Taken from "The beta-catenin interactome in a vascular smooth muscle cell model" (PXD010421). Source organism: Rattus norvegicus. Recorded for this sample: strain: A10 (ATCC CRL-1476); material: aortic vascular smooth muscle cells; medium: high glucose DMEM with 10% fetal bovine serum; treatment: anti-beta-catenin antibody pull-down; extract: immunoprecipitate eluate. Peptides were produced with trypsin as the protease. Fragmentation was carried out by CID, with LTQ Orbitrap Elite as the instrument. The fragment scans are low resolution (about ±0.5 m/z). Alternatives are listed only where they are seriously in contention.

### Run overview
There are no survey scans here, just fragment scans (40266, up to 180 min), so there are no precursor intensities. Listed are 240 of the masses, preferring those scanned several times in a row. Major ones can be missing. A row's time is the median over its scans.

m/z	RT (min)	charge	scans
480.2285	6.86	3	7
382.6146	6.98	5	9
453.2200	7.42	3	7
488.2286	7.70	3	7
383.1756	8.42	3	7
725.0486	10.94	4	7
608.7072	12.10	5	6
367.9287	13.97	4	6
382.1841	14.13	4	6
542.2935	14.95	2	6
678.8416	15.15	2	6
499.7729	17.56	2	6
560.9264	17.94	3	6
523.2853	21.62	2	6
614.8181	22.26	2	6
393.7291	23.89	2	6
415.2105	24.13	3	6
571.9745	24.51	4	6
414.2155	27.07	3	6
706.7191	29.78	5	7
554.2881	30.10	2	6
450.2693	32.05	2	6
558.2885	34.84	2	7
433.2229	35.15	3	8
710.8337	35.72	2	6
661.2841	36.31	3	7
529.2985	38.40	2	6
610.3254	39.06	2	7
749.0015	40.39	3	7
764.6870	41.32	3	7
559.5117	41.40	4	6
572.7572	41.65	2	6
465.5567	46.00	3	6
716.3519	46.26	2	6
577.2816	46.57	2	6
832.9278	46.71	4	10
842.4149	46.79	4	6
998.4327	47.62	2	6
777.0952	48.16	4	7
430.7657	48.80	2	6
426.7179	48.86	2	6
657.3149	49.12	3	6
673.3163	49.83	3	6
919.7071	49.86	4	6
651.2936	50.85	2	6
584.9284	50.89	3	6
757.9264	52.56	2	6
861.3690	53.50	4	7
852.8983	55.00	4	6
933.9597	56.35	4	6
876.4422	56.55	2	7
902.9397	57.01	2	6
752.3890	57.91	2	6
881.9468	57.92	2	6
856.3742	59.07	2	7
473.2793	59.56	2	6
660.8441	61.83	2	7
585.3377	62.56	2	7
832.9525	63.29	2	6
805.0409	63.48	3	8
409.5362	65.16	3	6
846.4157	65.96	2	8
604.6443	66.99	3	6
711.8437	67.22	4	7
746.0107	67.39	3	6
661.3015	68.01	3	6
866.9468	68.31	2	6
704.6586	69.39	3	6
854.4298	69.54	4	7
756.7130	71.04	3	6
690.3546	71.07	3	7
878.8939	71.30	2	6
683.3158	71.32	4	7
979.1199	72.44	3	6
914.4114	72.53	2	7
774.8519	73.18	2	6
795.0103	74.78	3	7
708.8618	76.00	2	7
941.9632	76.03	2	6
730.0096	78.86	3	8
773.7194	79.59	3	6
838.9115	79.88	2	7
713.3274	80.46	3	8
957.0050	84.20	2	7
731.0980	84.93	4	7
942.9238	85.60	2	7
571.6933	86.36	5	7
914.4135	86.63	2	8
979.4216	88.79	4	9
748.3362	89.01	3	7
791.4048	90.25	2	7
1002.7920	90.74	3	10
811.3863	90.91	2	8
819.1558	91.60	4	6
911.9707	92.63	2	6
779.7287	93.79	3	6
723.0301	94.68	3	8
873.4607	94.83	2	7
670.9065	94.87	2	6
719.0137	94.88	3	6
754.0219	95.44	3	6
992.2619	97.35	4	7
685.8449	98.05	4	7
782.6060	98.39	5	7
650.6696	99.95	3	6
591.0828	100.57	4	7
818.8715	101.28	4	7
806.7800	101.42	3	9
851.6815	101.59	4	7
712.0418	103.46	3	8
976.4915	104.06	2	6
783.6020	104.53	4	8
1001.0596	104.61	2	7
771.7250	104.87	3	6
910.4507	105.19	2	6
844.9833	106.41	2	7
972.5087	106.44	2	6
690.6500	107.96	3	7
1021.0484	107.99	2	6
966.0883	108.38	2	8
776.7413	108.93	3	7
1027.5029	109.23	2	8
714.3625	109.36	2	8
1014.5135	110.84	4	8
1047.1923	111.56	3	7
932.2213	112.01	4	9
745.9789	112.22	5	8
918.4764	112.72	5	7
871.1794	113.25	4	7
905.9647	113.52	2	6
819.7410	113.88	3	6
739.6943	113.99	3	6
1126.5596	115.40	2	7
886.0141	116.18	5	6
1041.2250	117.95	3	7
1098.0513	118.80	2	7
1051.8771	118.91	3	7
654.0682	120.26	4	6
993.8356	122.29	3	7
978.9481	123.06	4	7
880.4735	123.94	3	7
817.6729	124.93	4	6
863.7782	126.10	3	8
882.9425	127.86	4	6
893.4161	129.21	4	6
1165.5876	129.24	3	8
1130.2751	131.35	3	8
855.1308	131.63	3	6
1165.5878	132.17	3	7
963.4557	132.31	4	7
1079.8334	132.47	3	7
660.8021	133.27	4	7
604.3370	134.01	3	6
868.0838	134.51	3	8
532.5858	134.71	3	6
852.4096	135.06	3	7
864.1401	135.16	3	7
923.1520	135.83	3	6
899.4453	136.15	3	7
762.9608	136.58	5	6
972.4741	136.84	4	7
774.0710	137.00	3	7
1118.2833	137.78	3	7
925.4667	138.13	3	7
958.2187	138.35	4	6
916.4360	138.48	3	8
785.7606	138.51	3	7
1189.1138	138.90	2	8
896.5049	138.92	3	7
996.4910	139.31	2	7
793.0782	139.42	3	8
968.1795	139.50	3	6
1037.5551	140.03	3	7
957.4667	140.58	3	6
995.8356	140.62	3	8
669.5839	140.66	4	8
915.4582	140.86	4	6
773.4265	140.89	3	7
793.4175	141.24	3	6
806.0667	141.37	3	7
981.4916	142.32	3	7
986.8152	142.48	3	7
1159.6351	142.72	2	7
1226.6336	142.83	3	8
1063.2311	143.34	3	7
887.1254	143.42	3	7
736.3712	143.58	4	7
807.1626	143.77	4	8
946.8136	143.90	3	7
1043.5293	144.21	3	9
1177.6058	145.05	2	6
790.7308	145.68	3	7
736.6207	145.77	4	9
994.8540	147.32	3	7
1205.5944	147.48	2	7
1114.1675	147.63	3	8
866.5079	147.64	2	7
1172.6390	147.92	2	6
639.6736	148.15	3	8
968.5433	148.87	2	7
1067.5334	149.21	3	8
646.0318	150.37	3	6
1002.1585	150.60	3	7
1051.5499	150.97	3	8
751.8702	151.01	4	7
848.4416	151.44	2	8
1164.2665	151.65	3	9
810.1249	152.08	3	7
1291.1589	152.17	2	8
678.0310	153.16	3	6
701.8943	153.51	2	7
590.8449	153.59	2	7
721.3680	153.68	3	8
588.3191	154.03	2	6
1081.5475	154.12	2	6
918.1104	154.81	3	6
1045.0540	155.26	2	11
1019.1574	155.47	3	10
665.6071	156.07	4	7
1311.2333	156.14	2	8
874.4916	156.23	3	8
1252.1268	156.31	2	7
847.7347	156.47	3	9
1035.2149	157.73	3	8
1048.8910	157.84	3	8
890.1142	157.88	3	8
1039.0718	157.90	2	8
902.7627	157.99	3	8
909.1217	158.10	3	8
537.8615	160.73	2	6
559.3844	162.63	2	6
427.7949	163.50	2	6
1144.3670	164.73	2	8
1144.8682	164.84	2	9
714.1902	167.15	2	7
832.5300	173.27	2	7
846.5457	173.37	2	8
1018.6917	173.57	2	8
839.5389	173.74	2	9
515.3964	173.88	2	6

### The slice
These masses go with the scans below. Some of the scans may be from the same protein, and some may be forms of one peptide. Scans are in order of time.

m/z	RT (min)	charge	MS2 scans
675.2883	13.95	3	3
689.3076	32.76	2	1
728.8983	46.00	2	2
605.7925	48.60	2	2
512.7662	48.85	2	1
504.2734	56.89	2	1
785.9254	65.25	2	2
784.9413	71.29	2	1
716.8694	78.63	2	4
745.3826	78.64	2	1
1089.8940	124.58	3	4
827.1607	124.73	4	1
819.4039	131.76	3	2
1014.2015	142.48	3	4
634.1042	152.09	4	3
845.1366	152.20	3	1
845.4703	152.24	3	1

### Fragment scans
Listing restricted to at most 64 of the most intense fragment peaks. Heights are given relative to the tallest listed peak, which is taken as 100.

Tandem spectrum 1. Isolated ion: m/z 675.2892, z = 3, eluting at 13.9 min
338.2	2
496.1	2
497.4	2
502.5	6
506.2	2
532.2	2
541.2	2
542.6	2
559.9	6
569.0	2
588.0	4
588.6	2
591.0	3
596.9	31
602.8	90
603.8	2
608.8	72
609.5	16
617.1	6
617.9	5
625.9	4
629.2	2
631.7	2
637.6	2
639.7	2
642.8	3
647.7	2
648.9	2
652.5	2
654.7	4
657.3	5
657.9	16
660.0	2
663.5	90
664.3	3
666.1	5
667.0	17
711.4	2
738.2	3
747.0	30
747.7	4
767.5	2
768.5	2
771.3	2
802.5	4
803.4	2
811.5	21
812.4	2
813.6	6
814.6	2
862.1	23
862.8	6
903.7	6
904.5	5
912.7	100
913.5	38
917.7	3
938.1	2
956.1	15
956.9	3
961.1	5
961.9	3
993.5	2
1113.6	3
Proposed sequence: LSTTEC[+57.0215]VDDSGESHGSNTK
Match probability: 99%
From: Peroxidasin (Pxdn, A0A0G2JWB6)
Fragment annotation: 559.9 (y11 2+); 608.8 (y17 3+); 657.9 (y13-H2O 2+); 667.0 (y13 2+); 747.0 (y14 2+); 811.5 (y15 2+); 862.1 (y16 2+); 912.7 (y17 2+); 956.1 (y18 2+)

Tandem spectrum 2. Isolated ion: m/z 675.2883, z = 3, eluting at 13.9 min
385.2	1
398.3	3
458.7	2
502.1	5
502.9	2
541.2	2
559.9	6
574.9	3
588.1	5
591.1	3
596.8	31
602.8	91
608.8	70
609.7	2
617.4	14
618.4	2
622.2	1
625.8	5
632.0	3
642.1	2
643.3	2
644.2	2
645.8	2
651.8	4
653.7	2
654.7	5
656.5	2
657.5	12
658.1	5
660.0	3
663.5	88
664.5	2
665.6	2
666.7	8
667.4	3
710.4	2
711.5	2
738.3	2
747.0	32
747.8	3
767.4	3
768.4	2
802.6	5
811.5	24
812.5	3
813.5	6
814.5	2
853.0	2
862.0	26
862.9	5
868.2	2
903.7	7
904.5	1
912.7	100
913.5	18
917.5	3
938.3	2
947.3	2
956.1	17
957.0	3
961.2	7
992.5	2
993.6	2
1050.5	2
Same precursor as scan 1 and at about the same time. Recurring here: that scan's y11 2+, y14 2+, y15 2+, y16 2+, y17 2+, y17 3+ and y18 2+.
Proposed sequence: LSTTEC[+57.0215]VDDSGESHGSNTK
Match probability: 99%
From: Peroxidasin (Pxdn, A0A0G2JWB6)
Fragment annotation: 559.9 (y11 2+); 608.8 (y17 3+); 617.4 (y12 2+); 747.0 (y14 2+); 811.5 (y15 2+); 862.0 (y16 2+); 912.7 (y17 2+); 956.1 (y18 2+)

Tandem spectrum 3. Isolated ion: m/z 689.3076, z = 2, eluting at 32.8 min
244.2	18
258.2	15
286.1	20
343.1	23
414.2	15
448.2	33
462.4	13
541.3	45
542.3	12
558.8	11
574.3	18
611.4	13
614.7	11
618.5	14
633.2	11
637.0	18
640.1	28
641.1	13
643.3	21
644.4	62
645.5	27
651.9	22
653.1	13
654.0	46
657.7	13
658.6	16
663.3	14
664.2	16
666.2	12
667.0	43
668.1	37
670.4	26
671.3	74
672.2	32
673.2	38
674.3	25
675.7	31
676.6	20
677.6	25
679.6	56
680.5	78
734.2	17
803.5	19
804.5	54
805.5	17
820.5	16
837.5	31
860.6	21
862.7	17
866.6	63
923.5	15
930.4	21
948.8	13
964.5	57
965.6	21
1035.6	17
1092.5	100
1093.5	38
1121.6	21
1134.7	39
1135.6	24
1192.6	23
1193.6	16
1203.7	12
Proposed sequence: [+57.0215]-VEGAC[+57.0215]C[+57.0215]PVC[+57.0215]LR
Match probability: 70%
From: Peroxidasin (Pxdn, A0A0G2JWB6), if the peptide is right
Fragment annotation: 258.2 (a2); 286.1 (b2); 343.1 (b3); 414.2 (b4); 448.2 (y3); 574.3 (b5); 611.4 (y10 2+); 644.4 (y5); 645.5 (y5 isotope); 680.5 (precursor-H2O 2+); 734.2 (b6); 804.5 (y6); 805.5 (y6 isotope); 930.4 (b8); 964.5 (y7); 965.6 (y7 isotope); 1035.6 (y8); 1092.5 (y9); 1093.5 (y9 isotope)

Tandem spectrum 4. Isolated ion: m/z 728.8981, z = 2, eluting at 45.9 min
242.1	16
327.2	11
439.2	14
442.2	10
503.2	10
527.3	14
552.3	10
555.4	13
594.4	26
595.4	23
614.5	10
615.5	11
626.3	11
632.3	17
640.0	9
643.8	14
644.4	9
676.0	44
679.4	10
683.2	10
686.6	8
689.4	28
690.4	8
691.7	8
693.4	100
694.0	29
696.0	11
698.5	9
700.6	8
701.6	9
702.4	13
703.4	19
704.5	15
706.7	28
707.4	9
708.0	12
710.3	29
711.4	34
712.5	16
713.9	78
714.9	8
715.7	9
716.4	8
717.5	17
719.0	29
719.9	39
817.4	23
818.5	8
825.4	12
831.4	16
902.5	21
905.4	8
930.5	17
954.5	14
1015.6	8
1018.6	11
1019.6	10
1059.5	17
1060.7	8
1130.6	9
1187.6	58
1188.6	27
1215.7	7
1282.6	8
Proposed sequence: [+57.0215]-IVGAEIQHITYR
Match probability: 85%
From: Peroxidasin (Pxdn, A0A0G2JWB6)
Fragment annotation: 242.1 (a2); 327.2 (b3); 439.2 (y3); 527.3 (b5); 552.3 (y4); 594.4 (y10 2+); 689.4 (y5); 690.4 (y5 isotope); 719.9 (precursor-H2O 2+); 817.4 (y6); 818.5 (y6 isotope); 905.4 (b8); 930.5 (y7); 1018.6 (b9); 1059.5 (y8); 1060.7 (y8 isotope); 1130.6 (y9); 1187.6 (y10); 1188.6 (y10 isotope); 1282.6 (b11)

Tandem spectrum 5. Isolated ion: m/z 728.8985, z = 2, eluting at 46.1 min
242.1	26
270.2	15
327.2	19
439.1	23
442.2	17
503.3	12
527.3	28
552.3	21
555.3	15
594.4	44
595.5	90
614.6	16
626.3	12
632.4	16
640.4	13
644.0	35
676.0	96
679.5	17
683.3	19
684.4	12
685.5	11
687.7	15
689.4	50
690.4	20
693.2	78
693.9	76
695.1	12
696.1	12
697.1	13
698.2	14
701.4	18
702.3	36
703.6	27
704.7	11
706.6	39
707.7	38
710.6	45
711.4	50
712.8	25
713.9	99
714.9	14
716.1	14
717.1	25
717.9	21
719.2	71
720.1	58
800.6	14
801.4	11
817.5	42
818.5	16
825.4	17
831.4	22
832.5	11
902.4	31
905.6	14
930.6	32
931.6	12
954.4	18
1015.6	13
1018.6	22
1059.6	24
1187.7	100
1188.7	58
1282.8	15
Same precursor as scan 4 and at about the same time. Shared peaks include that scan's y3, y4, y5, y6, y7, y8, y10 and y10 2+.
Proposed sequence: [+57.0215]-IVGAEIQHITYR
Match probability: 85%
From: Peroxidasin (Pxdn, A0A0G2JWB6)
Fragment annotation: 270.2 (b2); 327.2 (b3); 439.1 (y3); 527.3 (b5); 552.3 (y4); 594.4 (y10 2+); 640.4 (b6); 644.0 (y11 2+); 689.4 (y5); 690.4 (y5 isotope); 817.5 (y6); 818.5 (y6 isotope); 905.6 (b8); 930.6 (y7); 931.6 (y7 isotope); 1018.6 (b9); 1059.6 (y8); 1187.7 (y10); 1188.7 (y10 isotope); 1282.8 (b11)

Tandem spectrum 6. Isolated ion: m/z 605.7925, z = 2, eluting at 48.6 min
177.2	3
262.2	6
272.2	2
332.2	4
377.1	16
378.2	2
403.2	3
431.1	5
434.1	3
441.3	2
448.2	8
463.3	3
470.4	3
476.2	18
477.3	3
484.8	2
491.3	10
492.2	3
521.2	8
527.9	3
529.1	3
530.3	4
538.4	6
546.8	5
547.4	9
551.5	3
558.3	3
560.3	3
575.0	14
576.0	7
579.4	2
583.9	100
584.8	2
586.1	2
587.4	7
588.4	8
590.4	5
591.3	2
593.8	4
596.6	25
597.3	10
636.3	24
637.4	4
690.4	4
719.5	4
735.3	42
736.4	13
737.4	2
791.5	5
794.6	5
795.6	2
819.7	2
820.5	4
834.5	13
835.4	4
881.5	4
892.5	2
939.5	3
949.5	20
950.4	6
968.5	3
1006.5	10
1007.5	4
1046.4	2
Proposed sequence: [+57.0215]-FGDVVDC[+57.0215]TLK
Match probability: 90%
From: Heterogeneous nuclear ribonucleoprotein D0 (Hnrnpd, Q9JJ54)
Fragment annotation: 177.2 (a1); 262.2 (b2); 377.1 (b3); 378.2 (b3 isotope); 448.2 (a4); 476.2 (b4); 477.3 (b4 isotope); 521.2 (y4); 596.6 (precursor-H2O 2+); 636.3 (y5); 637.4 (y5 isotope); 690.4 (b6); 735.3 (y6); 736.4 (y6 isotope); 834.5 (y7); 835.4 (y7 isotope); 949.5 (y8); 950.4 (y8 isotope); 1006.5 (y9); 1007.5 (y9 isotope); 1046.4 (b9-H2O)

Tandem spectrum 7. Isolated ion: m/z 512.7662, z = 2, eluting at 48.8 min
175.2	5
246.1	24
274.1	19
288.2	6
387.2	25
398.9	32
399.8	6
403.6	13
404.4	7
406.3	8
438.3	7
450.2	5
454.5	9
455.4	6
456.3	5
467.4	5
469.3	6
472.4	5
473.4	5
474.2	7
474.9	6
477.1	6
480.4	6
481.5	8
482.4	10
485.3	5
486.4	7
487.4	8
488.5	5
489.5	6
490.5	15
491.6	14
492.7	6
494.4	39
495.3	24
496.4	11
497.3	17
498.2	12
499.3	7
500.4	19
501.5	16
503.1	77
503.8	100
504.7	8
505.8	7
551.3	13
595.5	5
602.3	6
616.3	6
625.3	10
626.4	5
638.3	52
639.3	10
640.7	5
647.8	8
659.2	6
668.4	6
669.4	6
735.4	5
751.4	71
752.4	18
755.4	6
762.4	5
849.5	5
Proposed sequence: C[+57.0215]LLSTQFR
Match probability: 98%
From: Peroxidasin (Pxdn, A0A0G2JWB6)
Fragment annotation: 175.2 (y1); 246.1 (a2); 274.1 (b2); 387.2 (b3); 450.2 (y3); 474.2 (b4); 503.8 (precursor-H2O 2+); 551.3 (y4); 638.3 (y5); 639.3 (y5 isotope); 751.4 (y6); 752.4 (y6 isotope)

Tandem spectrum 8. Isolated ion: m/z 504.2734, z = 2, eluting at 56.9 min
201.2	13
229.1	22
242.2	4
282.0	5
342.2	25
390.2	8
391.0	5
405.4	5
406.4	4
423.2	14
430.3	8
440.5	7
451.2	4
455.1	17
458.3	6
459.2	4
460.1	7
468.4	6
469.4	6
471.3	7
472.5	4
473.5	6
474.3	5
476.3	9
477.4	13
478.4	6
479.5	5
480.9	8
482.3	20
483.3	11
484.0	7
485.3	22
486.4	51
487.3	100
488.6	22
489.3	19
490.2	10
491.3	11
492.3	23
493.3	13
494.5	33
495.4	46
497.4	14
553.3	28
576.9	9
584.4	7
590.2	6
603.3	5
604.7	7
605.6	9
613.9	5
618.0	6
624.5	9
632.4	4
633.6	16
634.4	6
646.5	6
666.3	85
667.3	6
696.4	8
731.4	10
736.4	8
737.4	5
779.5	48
Proposed sequence: DLILADYGK
Match probability: 55%
From: Pre-mRNA-processing-splicing factor 8 (Prpf8, G3V6H2), if the peptide is right
Fragment annotation: 201.2 (a2); 229.1 (b2); 342.2 (b3); 390.2 (y7 2+); 482.3 (y4); 495.4 (precursor-H2O 2+); 553.3 (y5); 666.3 (y6); 667.3 (y6 isotope); 779.5 (y7)

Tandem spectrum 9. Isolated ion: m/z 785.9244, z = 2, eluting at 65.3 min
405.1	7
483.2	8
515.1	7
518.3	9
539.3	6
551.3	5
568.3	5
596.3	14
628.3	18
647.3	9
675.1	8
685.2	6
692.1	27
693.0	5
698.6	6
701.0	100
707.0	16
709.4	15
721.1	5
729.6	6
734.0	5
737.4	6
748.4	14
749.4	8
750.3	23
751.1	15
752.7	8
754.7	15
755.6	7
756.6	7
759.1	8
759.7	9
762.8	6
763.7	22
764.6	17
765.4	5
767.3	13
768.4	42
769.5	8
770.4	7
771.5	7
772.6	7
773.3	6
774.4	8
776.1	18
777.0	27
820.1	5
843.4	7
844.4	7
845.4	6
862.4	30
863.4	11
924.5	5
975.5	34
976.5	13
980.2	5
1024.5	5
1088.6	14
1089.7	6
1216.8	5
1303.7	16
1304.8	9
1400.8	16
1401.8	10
Proposed sequence: [+57.0215]-IPSQLLNTELTER
Match probability: 90%
From: Peroxidasin (Pxdn, A0A0G2JWB6)
Fragment annotation: 405.1 (y3); 483.2 (b4); 518.3 (y4); 568.3 (a5); 596.3 (b5); 647.3 (y5); 692.1 (y12-H2O 2+); 701.0 (y12 2+); 709.4 (b6); 748.4 (y6); 749.4 (y6 isotope); 777.0 (precursor-H2O 2+); 862.4 (y7); 863.4 (y7 isotope); 924.5 (b8); 975.5 (y8); 976.5 (y8 isotope); 1088.6 (y9); 1089.7 (y9 isotope); 1216.8 (y10); 1303.7 (y11); 1304.8 (y11 isotope); 1400.8 (y12); 1401.8 (y12 isotope)

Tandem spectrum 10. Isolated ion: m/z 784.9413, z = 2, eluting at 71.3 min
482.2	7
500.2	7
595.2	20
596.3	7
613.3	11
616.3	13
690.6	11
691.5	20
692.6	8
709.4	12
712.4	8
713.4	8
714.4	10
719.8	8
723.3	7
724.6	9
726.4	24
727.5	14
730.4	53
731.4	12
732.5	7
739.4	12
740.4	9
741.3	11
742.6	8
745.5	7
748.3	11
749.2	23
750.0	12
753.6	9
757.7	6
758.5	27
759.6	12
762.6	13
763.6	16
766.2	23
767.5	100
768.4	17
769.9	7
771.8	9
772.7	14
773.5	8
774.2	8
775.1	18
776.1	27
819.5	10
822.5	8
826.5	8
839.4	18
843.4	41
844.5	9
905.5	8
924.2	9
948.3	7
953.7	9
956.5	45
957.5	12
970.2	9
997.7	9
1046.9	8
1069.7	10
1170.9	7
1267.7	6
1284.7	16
Proposed sequence: [+57.0215]-NLNTLLLNNNQIK
Match probability: 65%
From: Peroxidasin (Pxdn, A0A0G2JWB6), if the peptide is right
Fragment annotation: 482.2 (b4-H2O); 500.2 (b4); 613.3 (b5); 616.3 (y5); 709.4 (b6-NH3); 726.4 (b6); 727.5 (b6 isotope); 730.4 (y6); 731.4 (y6 isotope); 776.1 (precursor-H2O 2+); 822.5 (b7-NH3); 826.5 (y7-NH3); 839.4 (b7); 843.4 (y7); 844.5 (y7 isotope); 956.5 (y8); 957.5 (y8 isotope); 1069.7 (y9); 1267.7 (y11-NH3); 1284.7 (y11)

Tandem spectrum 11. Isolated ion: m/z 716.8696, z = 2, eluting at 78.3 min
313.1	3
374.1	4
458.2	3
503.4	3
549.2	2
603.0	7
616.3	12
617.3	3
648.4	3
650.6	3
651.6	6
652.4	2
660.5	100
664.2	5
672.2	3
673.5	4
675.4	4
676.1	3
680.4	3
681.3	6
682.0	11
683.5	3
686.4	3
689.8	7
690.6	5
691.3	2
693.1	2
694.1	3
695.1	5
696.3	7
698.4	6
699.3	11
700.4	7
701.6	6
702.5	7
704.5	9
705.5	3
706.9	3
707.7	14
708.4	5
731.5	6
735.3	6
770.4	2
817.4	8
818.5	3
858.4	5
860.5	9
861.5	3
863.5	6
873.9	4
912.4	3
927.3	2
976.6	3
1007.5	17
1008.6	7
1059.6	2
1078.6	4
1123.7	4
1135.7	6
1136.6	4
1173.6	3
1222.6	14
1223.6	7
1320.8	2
Proposed sequence: IPSGAFEDLENLK
Match probability: 99%
From: Peroxidasin (Pxdn, A0A0G2JWB6)
Fragment annotation: 503.4 (y4); 616.3 (y5); 617.3 (y5 isotope); 660.5 (y12 2+); 702.5 (b7); 707.7 (precursor-H2O 2+); 731.5 (y6); 817.4 (b8); 818.5 (b8 isotope); 860.5 (y7); 861.5 (y7 isotope); 912.4 (b9-H2O); 1007.5 (y8); 1008.6 (y8 isotope); 1059.6 (b10); 1078.6 (y9); 1135.7 (y10); 1136.6 (y10 isotope); 1173.6 (b11); 1222.6 (y11); 1223.6 (y11 isotope)

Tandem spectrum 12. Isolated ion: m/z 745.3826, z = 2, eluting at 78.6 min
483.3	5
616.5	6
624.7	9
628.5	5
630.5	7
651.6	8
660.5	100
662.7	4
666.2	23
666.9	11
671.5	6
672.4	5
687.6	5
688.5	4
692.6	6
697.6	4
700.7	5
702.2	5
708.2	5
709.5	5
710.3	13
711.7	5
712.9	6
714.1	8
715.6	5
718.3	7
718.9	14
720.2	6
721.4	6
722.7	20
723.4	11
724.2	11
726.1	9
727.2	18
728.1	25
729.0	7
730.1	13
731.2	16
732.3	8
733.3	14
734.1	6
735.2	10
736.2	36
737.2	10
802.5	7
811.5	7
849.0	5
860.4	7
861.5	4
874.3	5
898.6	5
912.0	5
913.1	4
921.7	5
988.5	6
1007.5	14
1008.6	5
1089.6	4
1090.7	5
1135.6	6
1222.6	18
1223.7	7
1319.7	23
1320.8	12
Against scan 11, this peptide measures about 57.03 Da heavier. The peaks in common include that scan's y5, y6, y7, y8, y10, y11 and y12 2+. Shifted by that mass: scan 11's b8 to 874.3.
Proposed sequence: [+57.0215]-IPSGAFEDLENLK
Match probability: 85%
From: Peroxidasin (Pxdn, A0A0G2JWB6)
Fragment annotation: 483.3 (b5); 616.5 (y5); 630.5 (b6); 660.5 (y12 2+); 731.2 (y6); 732.3 (y6 isotope); 736.2 (precursor-H2O 2+); 860.4 (y7); 861.5 (y7 isotope); 874.3 (b8); 1007.5 (y8); 1008.6 (y8 isotope); 1135.6 (y10); 1222.6 (y11); 1223.7 (y11 isotope); 1319.7 (y12); 1320.8 (y12 isotope)

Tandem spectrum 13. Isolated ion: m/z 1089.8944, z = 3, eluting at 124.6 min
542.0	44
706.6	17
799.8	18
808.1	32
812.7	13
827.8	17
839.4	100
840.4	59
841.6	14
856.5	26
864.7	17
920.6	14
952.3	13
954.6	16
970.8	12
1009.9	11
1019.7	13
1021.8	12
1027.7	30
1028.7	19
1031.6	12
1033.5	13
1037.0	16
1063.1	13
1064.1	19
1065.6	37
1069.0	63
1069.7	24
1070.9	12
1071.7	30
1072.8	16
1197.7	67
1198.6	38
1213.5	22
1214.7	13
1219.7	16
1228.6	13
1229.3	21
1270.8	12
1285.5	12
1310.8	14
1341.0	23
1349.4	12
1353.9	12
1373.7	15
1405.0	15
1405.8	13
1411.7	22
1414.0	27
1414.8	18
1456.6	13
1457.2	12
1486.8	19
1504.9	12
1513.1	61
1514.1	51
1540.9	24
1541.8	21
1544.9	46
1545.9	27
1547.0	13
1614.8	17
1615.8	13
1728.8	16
Proposed sequence: GLASLEQLYLHFNQIETLDPESFQHLPK
Match probability: 99%
From: Peroxidasin (Pxdn, A0A0G2JWB6)
Fragment annotation: 542.0 (y9 2+); 706.6 (y12 2+); 808.1 (b14 2+); 812.7 (b8); 827.8 (y14 2+); 839.4 (y7-NH3); 840.4 (y7-NH3 isotope); 856.5 (y7); 864.7 (b15 2+); 970.8 (b17-H2O 2+); 1033.5 (y26 3+); 1197.7 (y10); 1198.6 (y10 isotope); 1228.6 (y20 2+); 1285.5 (y21 2+); 1310.8 (y11); 1349.4 (y22 2+); 1411.7 (y12); 1414.0 (y23 2+); 1456.6 (b25 2+); 1486.8 (b13); 1513.1 (b26 2+); 1540.9 (y13); 1541.8 (y13 isotope); 1614.8 (b14); 1615.8 (b14 isotope)

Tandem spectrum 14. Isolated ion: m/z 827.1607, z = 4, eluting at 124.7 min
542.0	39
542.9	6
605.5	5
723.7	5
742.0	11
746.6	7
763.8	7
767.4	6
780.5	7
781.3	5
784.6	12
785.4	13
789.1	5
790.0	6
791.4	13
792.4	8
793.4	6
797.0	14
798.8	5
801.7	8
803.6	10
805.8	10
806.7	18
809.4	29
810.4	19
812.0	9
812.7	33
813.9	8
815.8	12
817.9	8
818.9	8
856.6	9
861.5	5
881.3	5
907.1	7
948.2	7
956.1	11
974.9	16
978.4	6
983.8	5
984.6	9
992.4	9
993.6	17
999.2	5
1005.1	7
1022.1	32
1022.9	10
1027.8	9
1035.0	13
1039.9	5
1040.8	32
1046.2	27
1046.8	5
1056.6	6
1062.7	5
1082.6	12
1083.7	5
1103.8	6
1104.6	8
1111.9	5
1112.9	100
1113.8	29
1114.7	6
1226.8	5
Proposed sequence: GLASLEQLYLHFNQIETLDPESFQHLPK with a calcium ion in place of two protons (+37.947 Da) (unlocalised)
Match probability: 40%
From: Peroxidasin (Pxdn, A0A0G2JWB6), if the peptide is right
Fragment annotation: 542.0 (y9 2+); 812.7 (b8); 813.9 (b8 isotope); 856.6 (y7); 1040.8 (y17 2+); 1046.2 (b18-H2O 2+ or y26 3+); 1082.6 (y9); 1083.7 (y9 isotope); 1112.9 (b19 2+)

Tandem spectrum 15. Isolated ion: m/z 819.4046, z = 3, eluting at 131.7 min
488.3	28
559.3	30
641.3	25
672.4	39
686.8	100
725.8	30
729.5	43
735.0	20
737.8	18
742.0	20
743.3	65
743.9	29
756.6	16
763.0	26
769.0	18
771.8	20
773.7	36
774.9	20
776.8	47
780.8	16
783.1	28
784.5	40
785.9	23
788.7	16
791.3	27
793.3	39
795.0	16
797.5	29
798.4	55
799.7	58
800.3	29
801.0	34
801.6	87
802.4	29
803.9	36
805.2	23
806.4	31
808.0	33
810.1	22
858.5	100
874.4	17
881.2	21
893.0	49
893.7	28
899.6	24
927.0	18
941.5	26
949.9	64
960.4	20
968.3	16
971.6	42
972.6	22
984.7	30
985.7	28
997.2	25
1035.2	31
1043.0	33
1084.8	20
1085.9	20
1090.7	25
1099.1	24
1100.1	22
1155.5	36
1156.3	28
Proposed sequence: [+57.0215]-LDSNALHC[+57.0215]DC[+57.0215]EILWLADLLK
Match probability: 40%
Lower-ranked matches: LD[+57.0215]SNALHC[+57.0215]DC[+57.0215]EILWLADLLK, probability 20%
Localization is not certain.
From: Peroxidasin (Pxdn, A0A0G2JWB6), if the peptide is right
Fragment annotation for the first candidate: 488.3 (y4); 559.3 (y5); 672.4 (y6); 686.8 (b11 2+); 743.3 (b12 2+); 799.7 (b13 2+); 858.5 (y7); 893.0 (b14 2+); 893.7 (y14 2+); 949.9 (y15 2+ or b15 2+); 971.6 (y8); 972.6 (y8 isotope); 1099.1 (b18 2+); 1155.5 (b19 2+)

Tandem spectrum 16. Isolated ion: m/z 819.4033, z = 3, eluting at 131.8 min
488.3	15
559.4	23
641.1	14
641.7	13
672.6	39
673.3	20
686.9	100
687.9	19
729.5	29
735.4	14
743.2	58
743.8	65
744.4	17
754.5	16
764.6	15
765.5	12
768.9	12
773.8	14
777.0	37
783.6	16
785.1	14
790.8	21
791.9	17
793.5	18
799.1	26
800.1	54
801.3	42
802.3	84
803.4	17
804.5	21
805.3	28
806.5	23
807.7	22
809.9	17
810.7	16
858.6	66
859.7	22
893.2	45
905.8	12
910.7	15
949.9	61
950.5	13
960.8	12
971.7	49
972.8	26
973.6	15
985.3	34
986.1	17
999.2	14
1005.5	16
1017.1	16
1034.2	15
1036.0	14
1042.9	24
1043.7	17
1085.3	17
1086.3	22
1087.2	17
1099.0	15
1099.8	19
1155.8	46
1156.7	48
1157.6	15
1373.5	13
Proposed sequence: [+57.0215]-LDSNALHC[+57.0215]DC[+57.0215]EILWLADLLK
Match probability: 45%
Lower-ranked matches: LD[+57.0215]SNALHC[+57.0215]DC[+57.0215]EILWLADLLK, probability 15%
Localization is not certain.
From: Peroxidasin (Pxdn, A0A0G2JWB6), if the peptide is right
Fragment annotation for the first candidate: 488.3 (y4); 559.4 (y5); 672.6 (y6); 686.9 (b11 2+); 743.8 (b12 2+); 800.1 (b13 2+); 858.6 (y7); 859.7 (y7 isotope); 893.2 (b14 2+); 949.9 (b15 2+ or y15 2+); 971.7 (y8); 972.8 (y8 isotope); 985.3 (b16 2+); 1042.9 (y17 2+ or b17 2+); 1086.3 (y18 2+); 1099.0 (b18 2+); 1155.8 (b19 2+)

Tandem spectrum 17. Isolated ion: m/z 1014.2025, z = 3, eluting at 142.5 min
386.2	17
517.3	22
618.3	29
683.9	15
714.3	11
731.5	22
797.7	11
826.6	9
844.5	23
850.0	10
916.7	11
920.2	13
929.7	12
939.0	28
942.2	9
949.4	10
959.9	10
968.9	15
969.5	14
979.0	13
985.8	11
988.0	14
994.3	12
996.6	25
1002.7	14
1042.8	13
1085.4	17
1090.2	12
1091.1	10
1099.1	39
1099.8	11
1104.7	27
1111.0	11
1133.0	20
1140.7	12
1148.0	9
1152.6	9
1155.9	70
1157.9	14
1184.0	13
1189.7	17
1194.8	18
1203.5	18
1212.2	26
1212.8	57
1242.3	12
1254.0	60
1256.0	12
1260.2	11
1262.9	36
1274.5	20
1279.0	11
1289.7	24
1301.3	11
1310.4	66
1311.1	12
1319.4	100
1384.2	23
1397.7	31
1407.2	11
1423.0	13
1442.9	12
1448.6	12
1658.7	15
Proposed sequence: SC[+57.0215]TDAELLLHPELLSQEFLLLTLEQK
Match probability: 99%
From: Ashwin (Q5RJT0)
Fragment annotation: 386.2 (y3-H2O); 517.3 (y4); 618.3 (y5); 683.9 (b12 2+); 731.5 (y6); 826.6 (y7-H2O); 844.5 (y7); 942.2 (y16-H2O 2+); 968.9 (b17 2+); 1042.8 (b18 2+); 1090.2 (b19-H2O 2+); 1099.1 (b19 2+); 1104.7 (y9); 1133.0 (y19 2+); 1140.7 (b10); 1155.9 (b20 2+); 1189.7 (y20 2+); 1212.2 (b21 2+); 1254.0 (y21 2+); 1262.9 (b22 2+); 1289.7 (y22 2+); 1310.4 (b23-H2O 2+); 1319.4 (b23 2+); 1384.2 (b24 2+); 1397.7 (y24 2+); 1448.6 (y12)

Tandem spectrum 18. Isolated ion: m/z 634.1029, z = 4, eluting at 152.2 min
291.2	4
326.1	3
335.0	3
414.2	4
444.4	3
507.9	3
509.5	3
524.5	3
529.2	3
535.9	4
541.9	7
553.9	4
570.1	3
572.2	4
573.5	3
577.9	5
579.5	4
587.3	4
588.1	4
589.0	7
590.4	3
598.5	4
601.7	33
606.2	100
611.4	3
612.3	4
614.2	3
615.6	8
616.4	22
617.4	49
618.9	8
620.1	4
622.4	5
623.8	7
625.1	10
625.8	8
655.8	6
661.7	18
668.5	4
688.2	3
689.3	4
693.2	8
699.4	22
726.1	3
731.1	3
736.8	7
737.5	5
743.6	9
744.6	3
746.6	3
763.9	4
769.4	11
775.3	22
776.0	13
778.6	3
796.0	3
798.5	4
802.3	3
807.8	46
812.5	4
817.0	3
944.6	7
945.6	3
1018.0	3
Proposed sequence: LPDLIVFLHTLNNVFESHVAVR
Match probability: 99%
From: Mitochondrial ribosomal protein S2 (Mrps2, A0ABK0L579)
Fragment annotation: 326.1 (b3); 444.4 (y4); 661.7 (y17 3+); 668.5 (y6); 693.2 (y12 2+); 699.4 (y18 3+); 743.6 (y13 2+); 775.3 (y20 3+); 798.5 (b7); 807.8 (y21 3+); 944.6 (y8); 945.6 (y8 isotope)

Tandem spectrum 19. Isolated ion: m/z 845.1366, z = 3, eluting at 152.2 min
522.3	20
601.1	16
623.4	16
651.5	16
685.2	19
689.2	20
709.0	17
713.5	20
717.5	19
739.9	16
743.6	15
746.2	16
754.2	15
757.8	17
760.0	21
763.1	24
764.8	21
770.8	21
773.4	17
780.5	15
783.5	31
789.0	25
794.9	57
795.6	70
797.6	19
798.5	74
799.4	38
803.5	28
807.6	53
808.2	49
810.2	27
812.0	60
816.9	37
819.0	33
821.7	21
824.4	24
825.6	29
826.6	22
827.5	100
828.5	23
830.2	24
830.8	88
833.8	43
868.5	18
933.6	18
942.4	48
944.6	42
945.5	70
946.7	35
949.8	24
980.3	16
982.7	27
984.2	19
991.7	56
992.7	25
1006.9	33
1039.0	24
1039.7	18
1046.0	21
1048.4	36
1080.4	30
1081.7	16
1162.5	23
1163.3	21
Same neutral mass as scan 18, in a different charge state and at about the same time. The peaks in common include that scan's b7, y8, y13 2+ and y21 3+.
Proposed sequence: LPDLIVFLHTLNNVFESHVAVR
Match probability: 99%
From: Mitochondrial ribosomal protein S2 (Mrps2, A0ABK0L579)
Fragment annotation: 651.5 (b6); 743.6 (y13 2+); 746.2 (b13 2+); 795.6 (b14 2+); 797.6 (y7); 798.5 (b7); 799.4 (b7 isotope); 807.6 (y21 3+); 812.0 (y14 2+); 868.5 (y15 2+); 942.4 (y16 2+); 944.6 (y8); 991.7 (y17 2+); 1048.4 (y18 2+ or b9); 1162.5 (y20 2+)

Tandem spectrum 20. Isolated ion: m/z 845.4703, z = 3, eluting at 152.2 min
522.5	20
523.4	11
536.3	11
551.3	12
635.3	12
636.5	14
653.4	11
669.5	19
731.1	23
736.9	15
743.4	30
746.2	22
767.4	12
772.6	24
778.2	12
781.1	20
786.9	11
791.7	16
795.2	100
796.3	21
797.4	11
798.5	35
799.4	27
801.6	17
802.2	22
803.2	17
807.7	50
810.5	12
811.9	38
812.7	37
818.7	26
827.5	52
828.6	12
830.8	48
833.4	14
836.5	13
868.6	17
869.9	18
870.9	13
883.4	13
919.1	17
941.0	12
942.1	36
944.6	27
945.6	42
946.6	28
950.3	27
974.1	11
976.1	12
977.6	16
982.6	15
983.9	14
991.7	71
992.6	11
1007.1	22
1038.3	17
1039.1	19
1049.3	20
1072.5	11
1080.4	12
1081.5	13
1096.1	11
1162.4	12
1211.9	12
Proposed sequence: LPDLIVFLHTLNNVFESHVAVR selected as M+1
Match probability: 90%
From: Mitochondrial ribosomal protein S2 (Mrps2, A0ABK0L579)
Fragment annotation: 636.5 (y11 2+); 736.9 (y19 3+ or b13-H2O 2+); 743.4 (y13 2+); 746.2 (b13 2+); 795.2 (b14 2+); 798.5 (b7); 807.7 (y21 3+); 811.9 (y14 2+); 868.6 (y15 2+); 942.1 (y16 2+); 944.6 (y8); 991.7 (y17 2+); 1162.4 (y20 2+)

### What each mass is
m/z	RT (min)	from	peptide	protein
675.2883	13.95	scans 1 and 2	LSTTEC[+57.0215]VDDSGESHGSNTK	Pxdn
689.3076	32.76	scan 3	[+57.0215]-VEGAC[+57.0215]C[+57.0215]PVC[+57.0215]LR (uncertain)	Pxdn, if the peptide is right
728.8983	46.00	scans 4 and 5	[+57.0215]-IVGAEIQHITYR	Pxdn
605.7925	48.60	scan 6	[+57.0215]-FGDVVDC[+57.0215]TLK	Hnrnpd
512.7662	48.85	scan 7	C[+57.0215]LLSTQFR	Pxdn
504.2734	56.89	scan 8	DLILADYGK (uncertain)	Prpf8, if the peptide is right
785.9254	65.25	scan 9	[+57.0215]-IPSQLLNTELTER	Pxdn
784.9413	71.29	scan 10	[+57.0215]-NLNTLLLNNNQIK (uncertain)	Pxdn, if the peptide is right
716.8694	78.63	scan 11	IPSGAFEDLENLK	Pxdn
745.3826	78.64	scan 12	[+57.0215]-IPSGAFEDLENLK	Pxdn
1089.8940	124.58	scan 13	GLASLEQLYLHFNQIETLDPESFQHLPK	Pxdn
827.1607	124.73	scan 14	GLASLEQLYLHFNQIETLDPESFQHLPK with a calcium ion in place of two protons (+37.947 Da); the site is not settled (only a guess)	Pxdn, if the peptide is right
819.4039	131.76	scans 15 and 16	[+57.0215]-LDSNALHC[+57.0215]DC[+57.0215]EILWLADLLK (only a guess)	Pxdn, if the peptide is right
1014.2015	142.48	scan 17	SC[+57.0215]TDAELLLHPELLSQEFLLLTLEQK	Ashwin (Q5RJT0)
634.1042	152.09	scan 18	LPDLIVFLHTLNNVFESHVAVR	Mrps2
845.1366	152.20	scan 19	LPDLIVFLHTLNNVFESHVAVR	Mrps2
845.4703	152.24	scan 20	LPDLIVFLHTLNNVFESHVAVR selected as M+1	Mrps2

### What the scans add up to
- Scans 1, 2, 4, 5, 7, 9, 11, 12 and 13: 6 peptides of Peroxidasin (Pxdn, A0A0G2JWB6). These scans cover residues 98-110, 129-156, 1018-1029, 1127-1139, 1231-1238 and 1406-1424 of its 1475 residues. Scans 3, 10, 14, 15 and 16 may belong here too.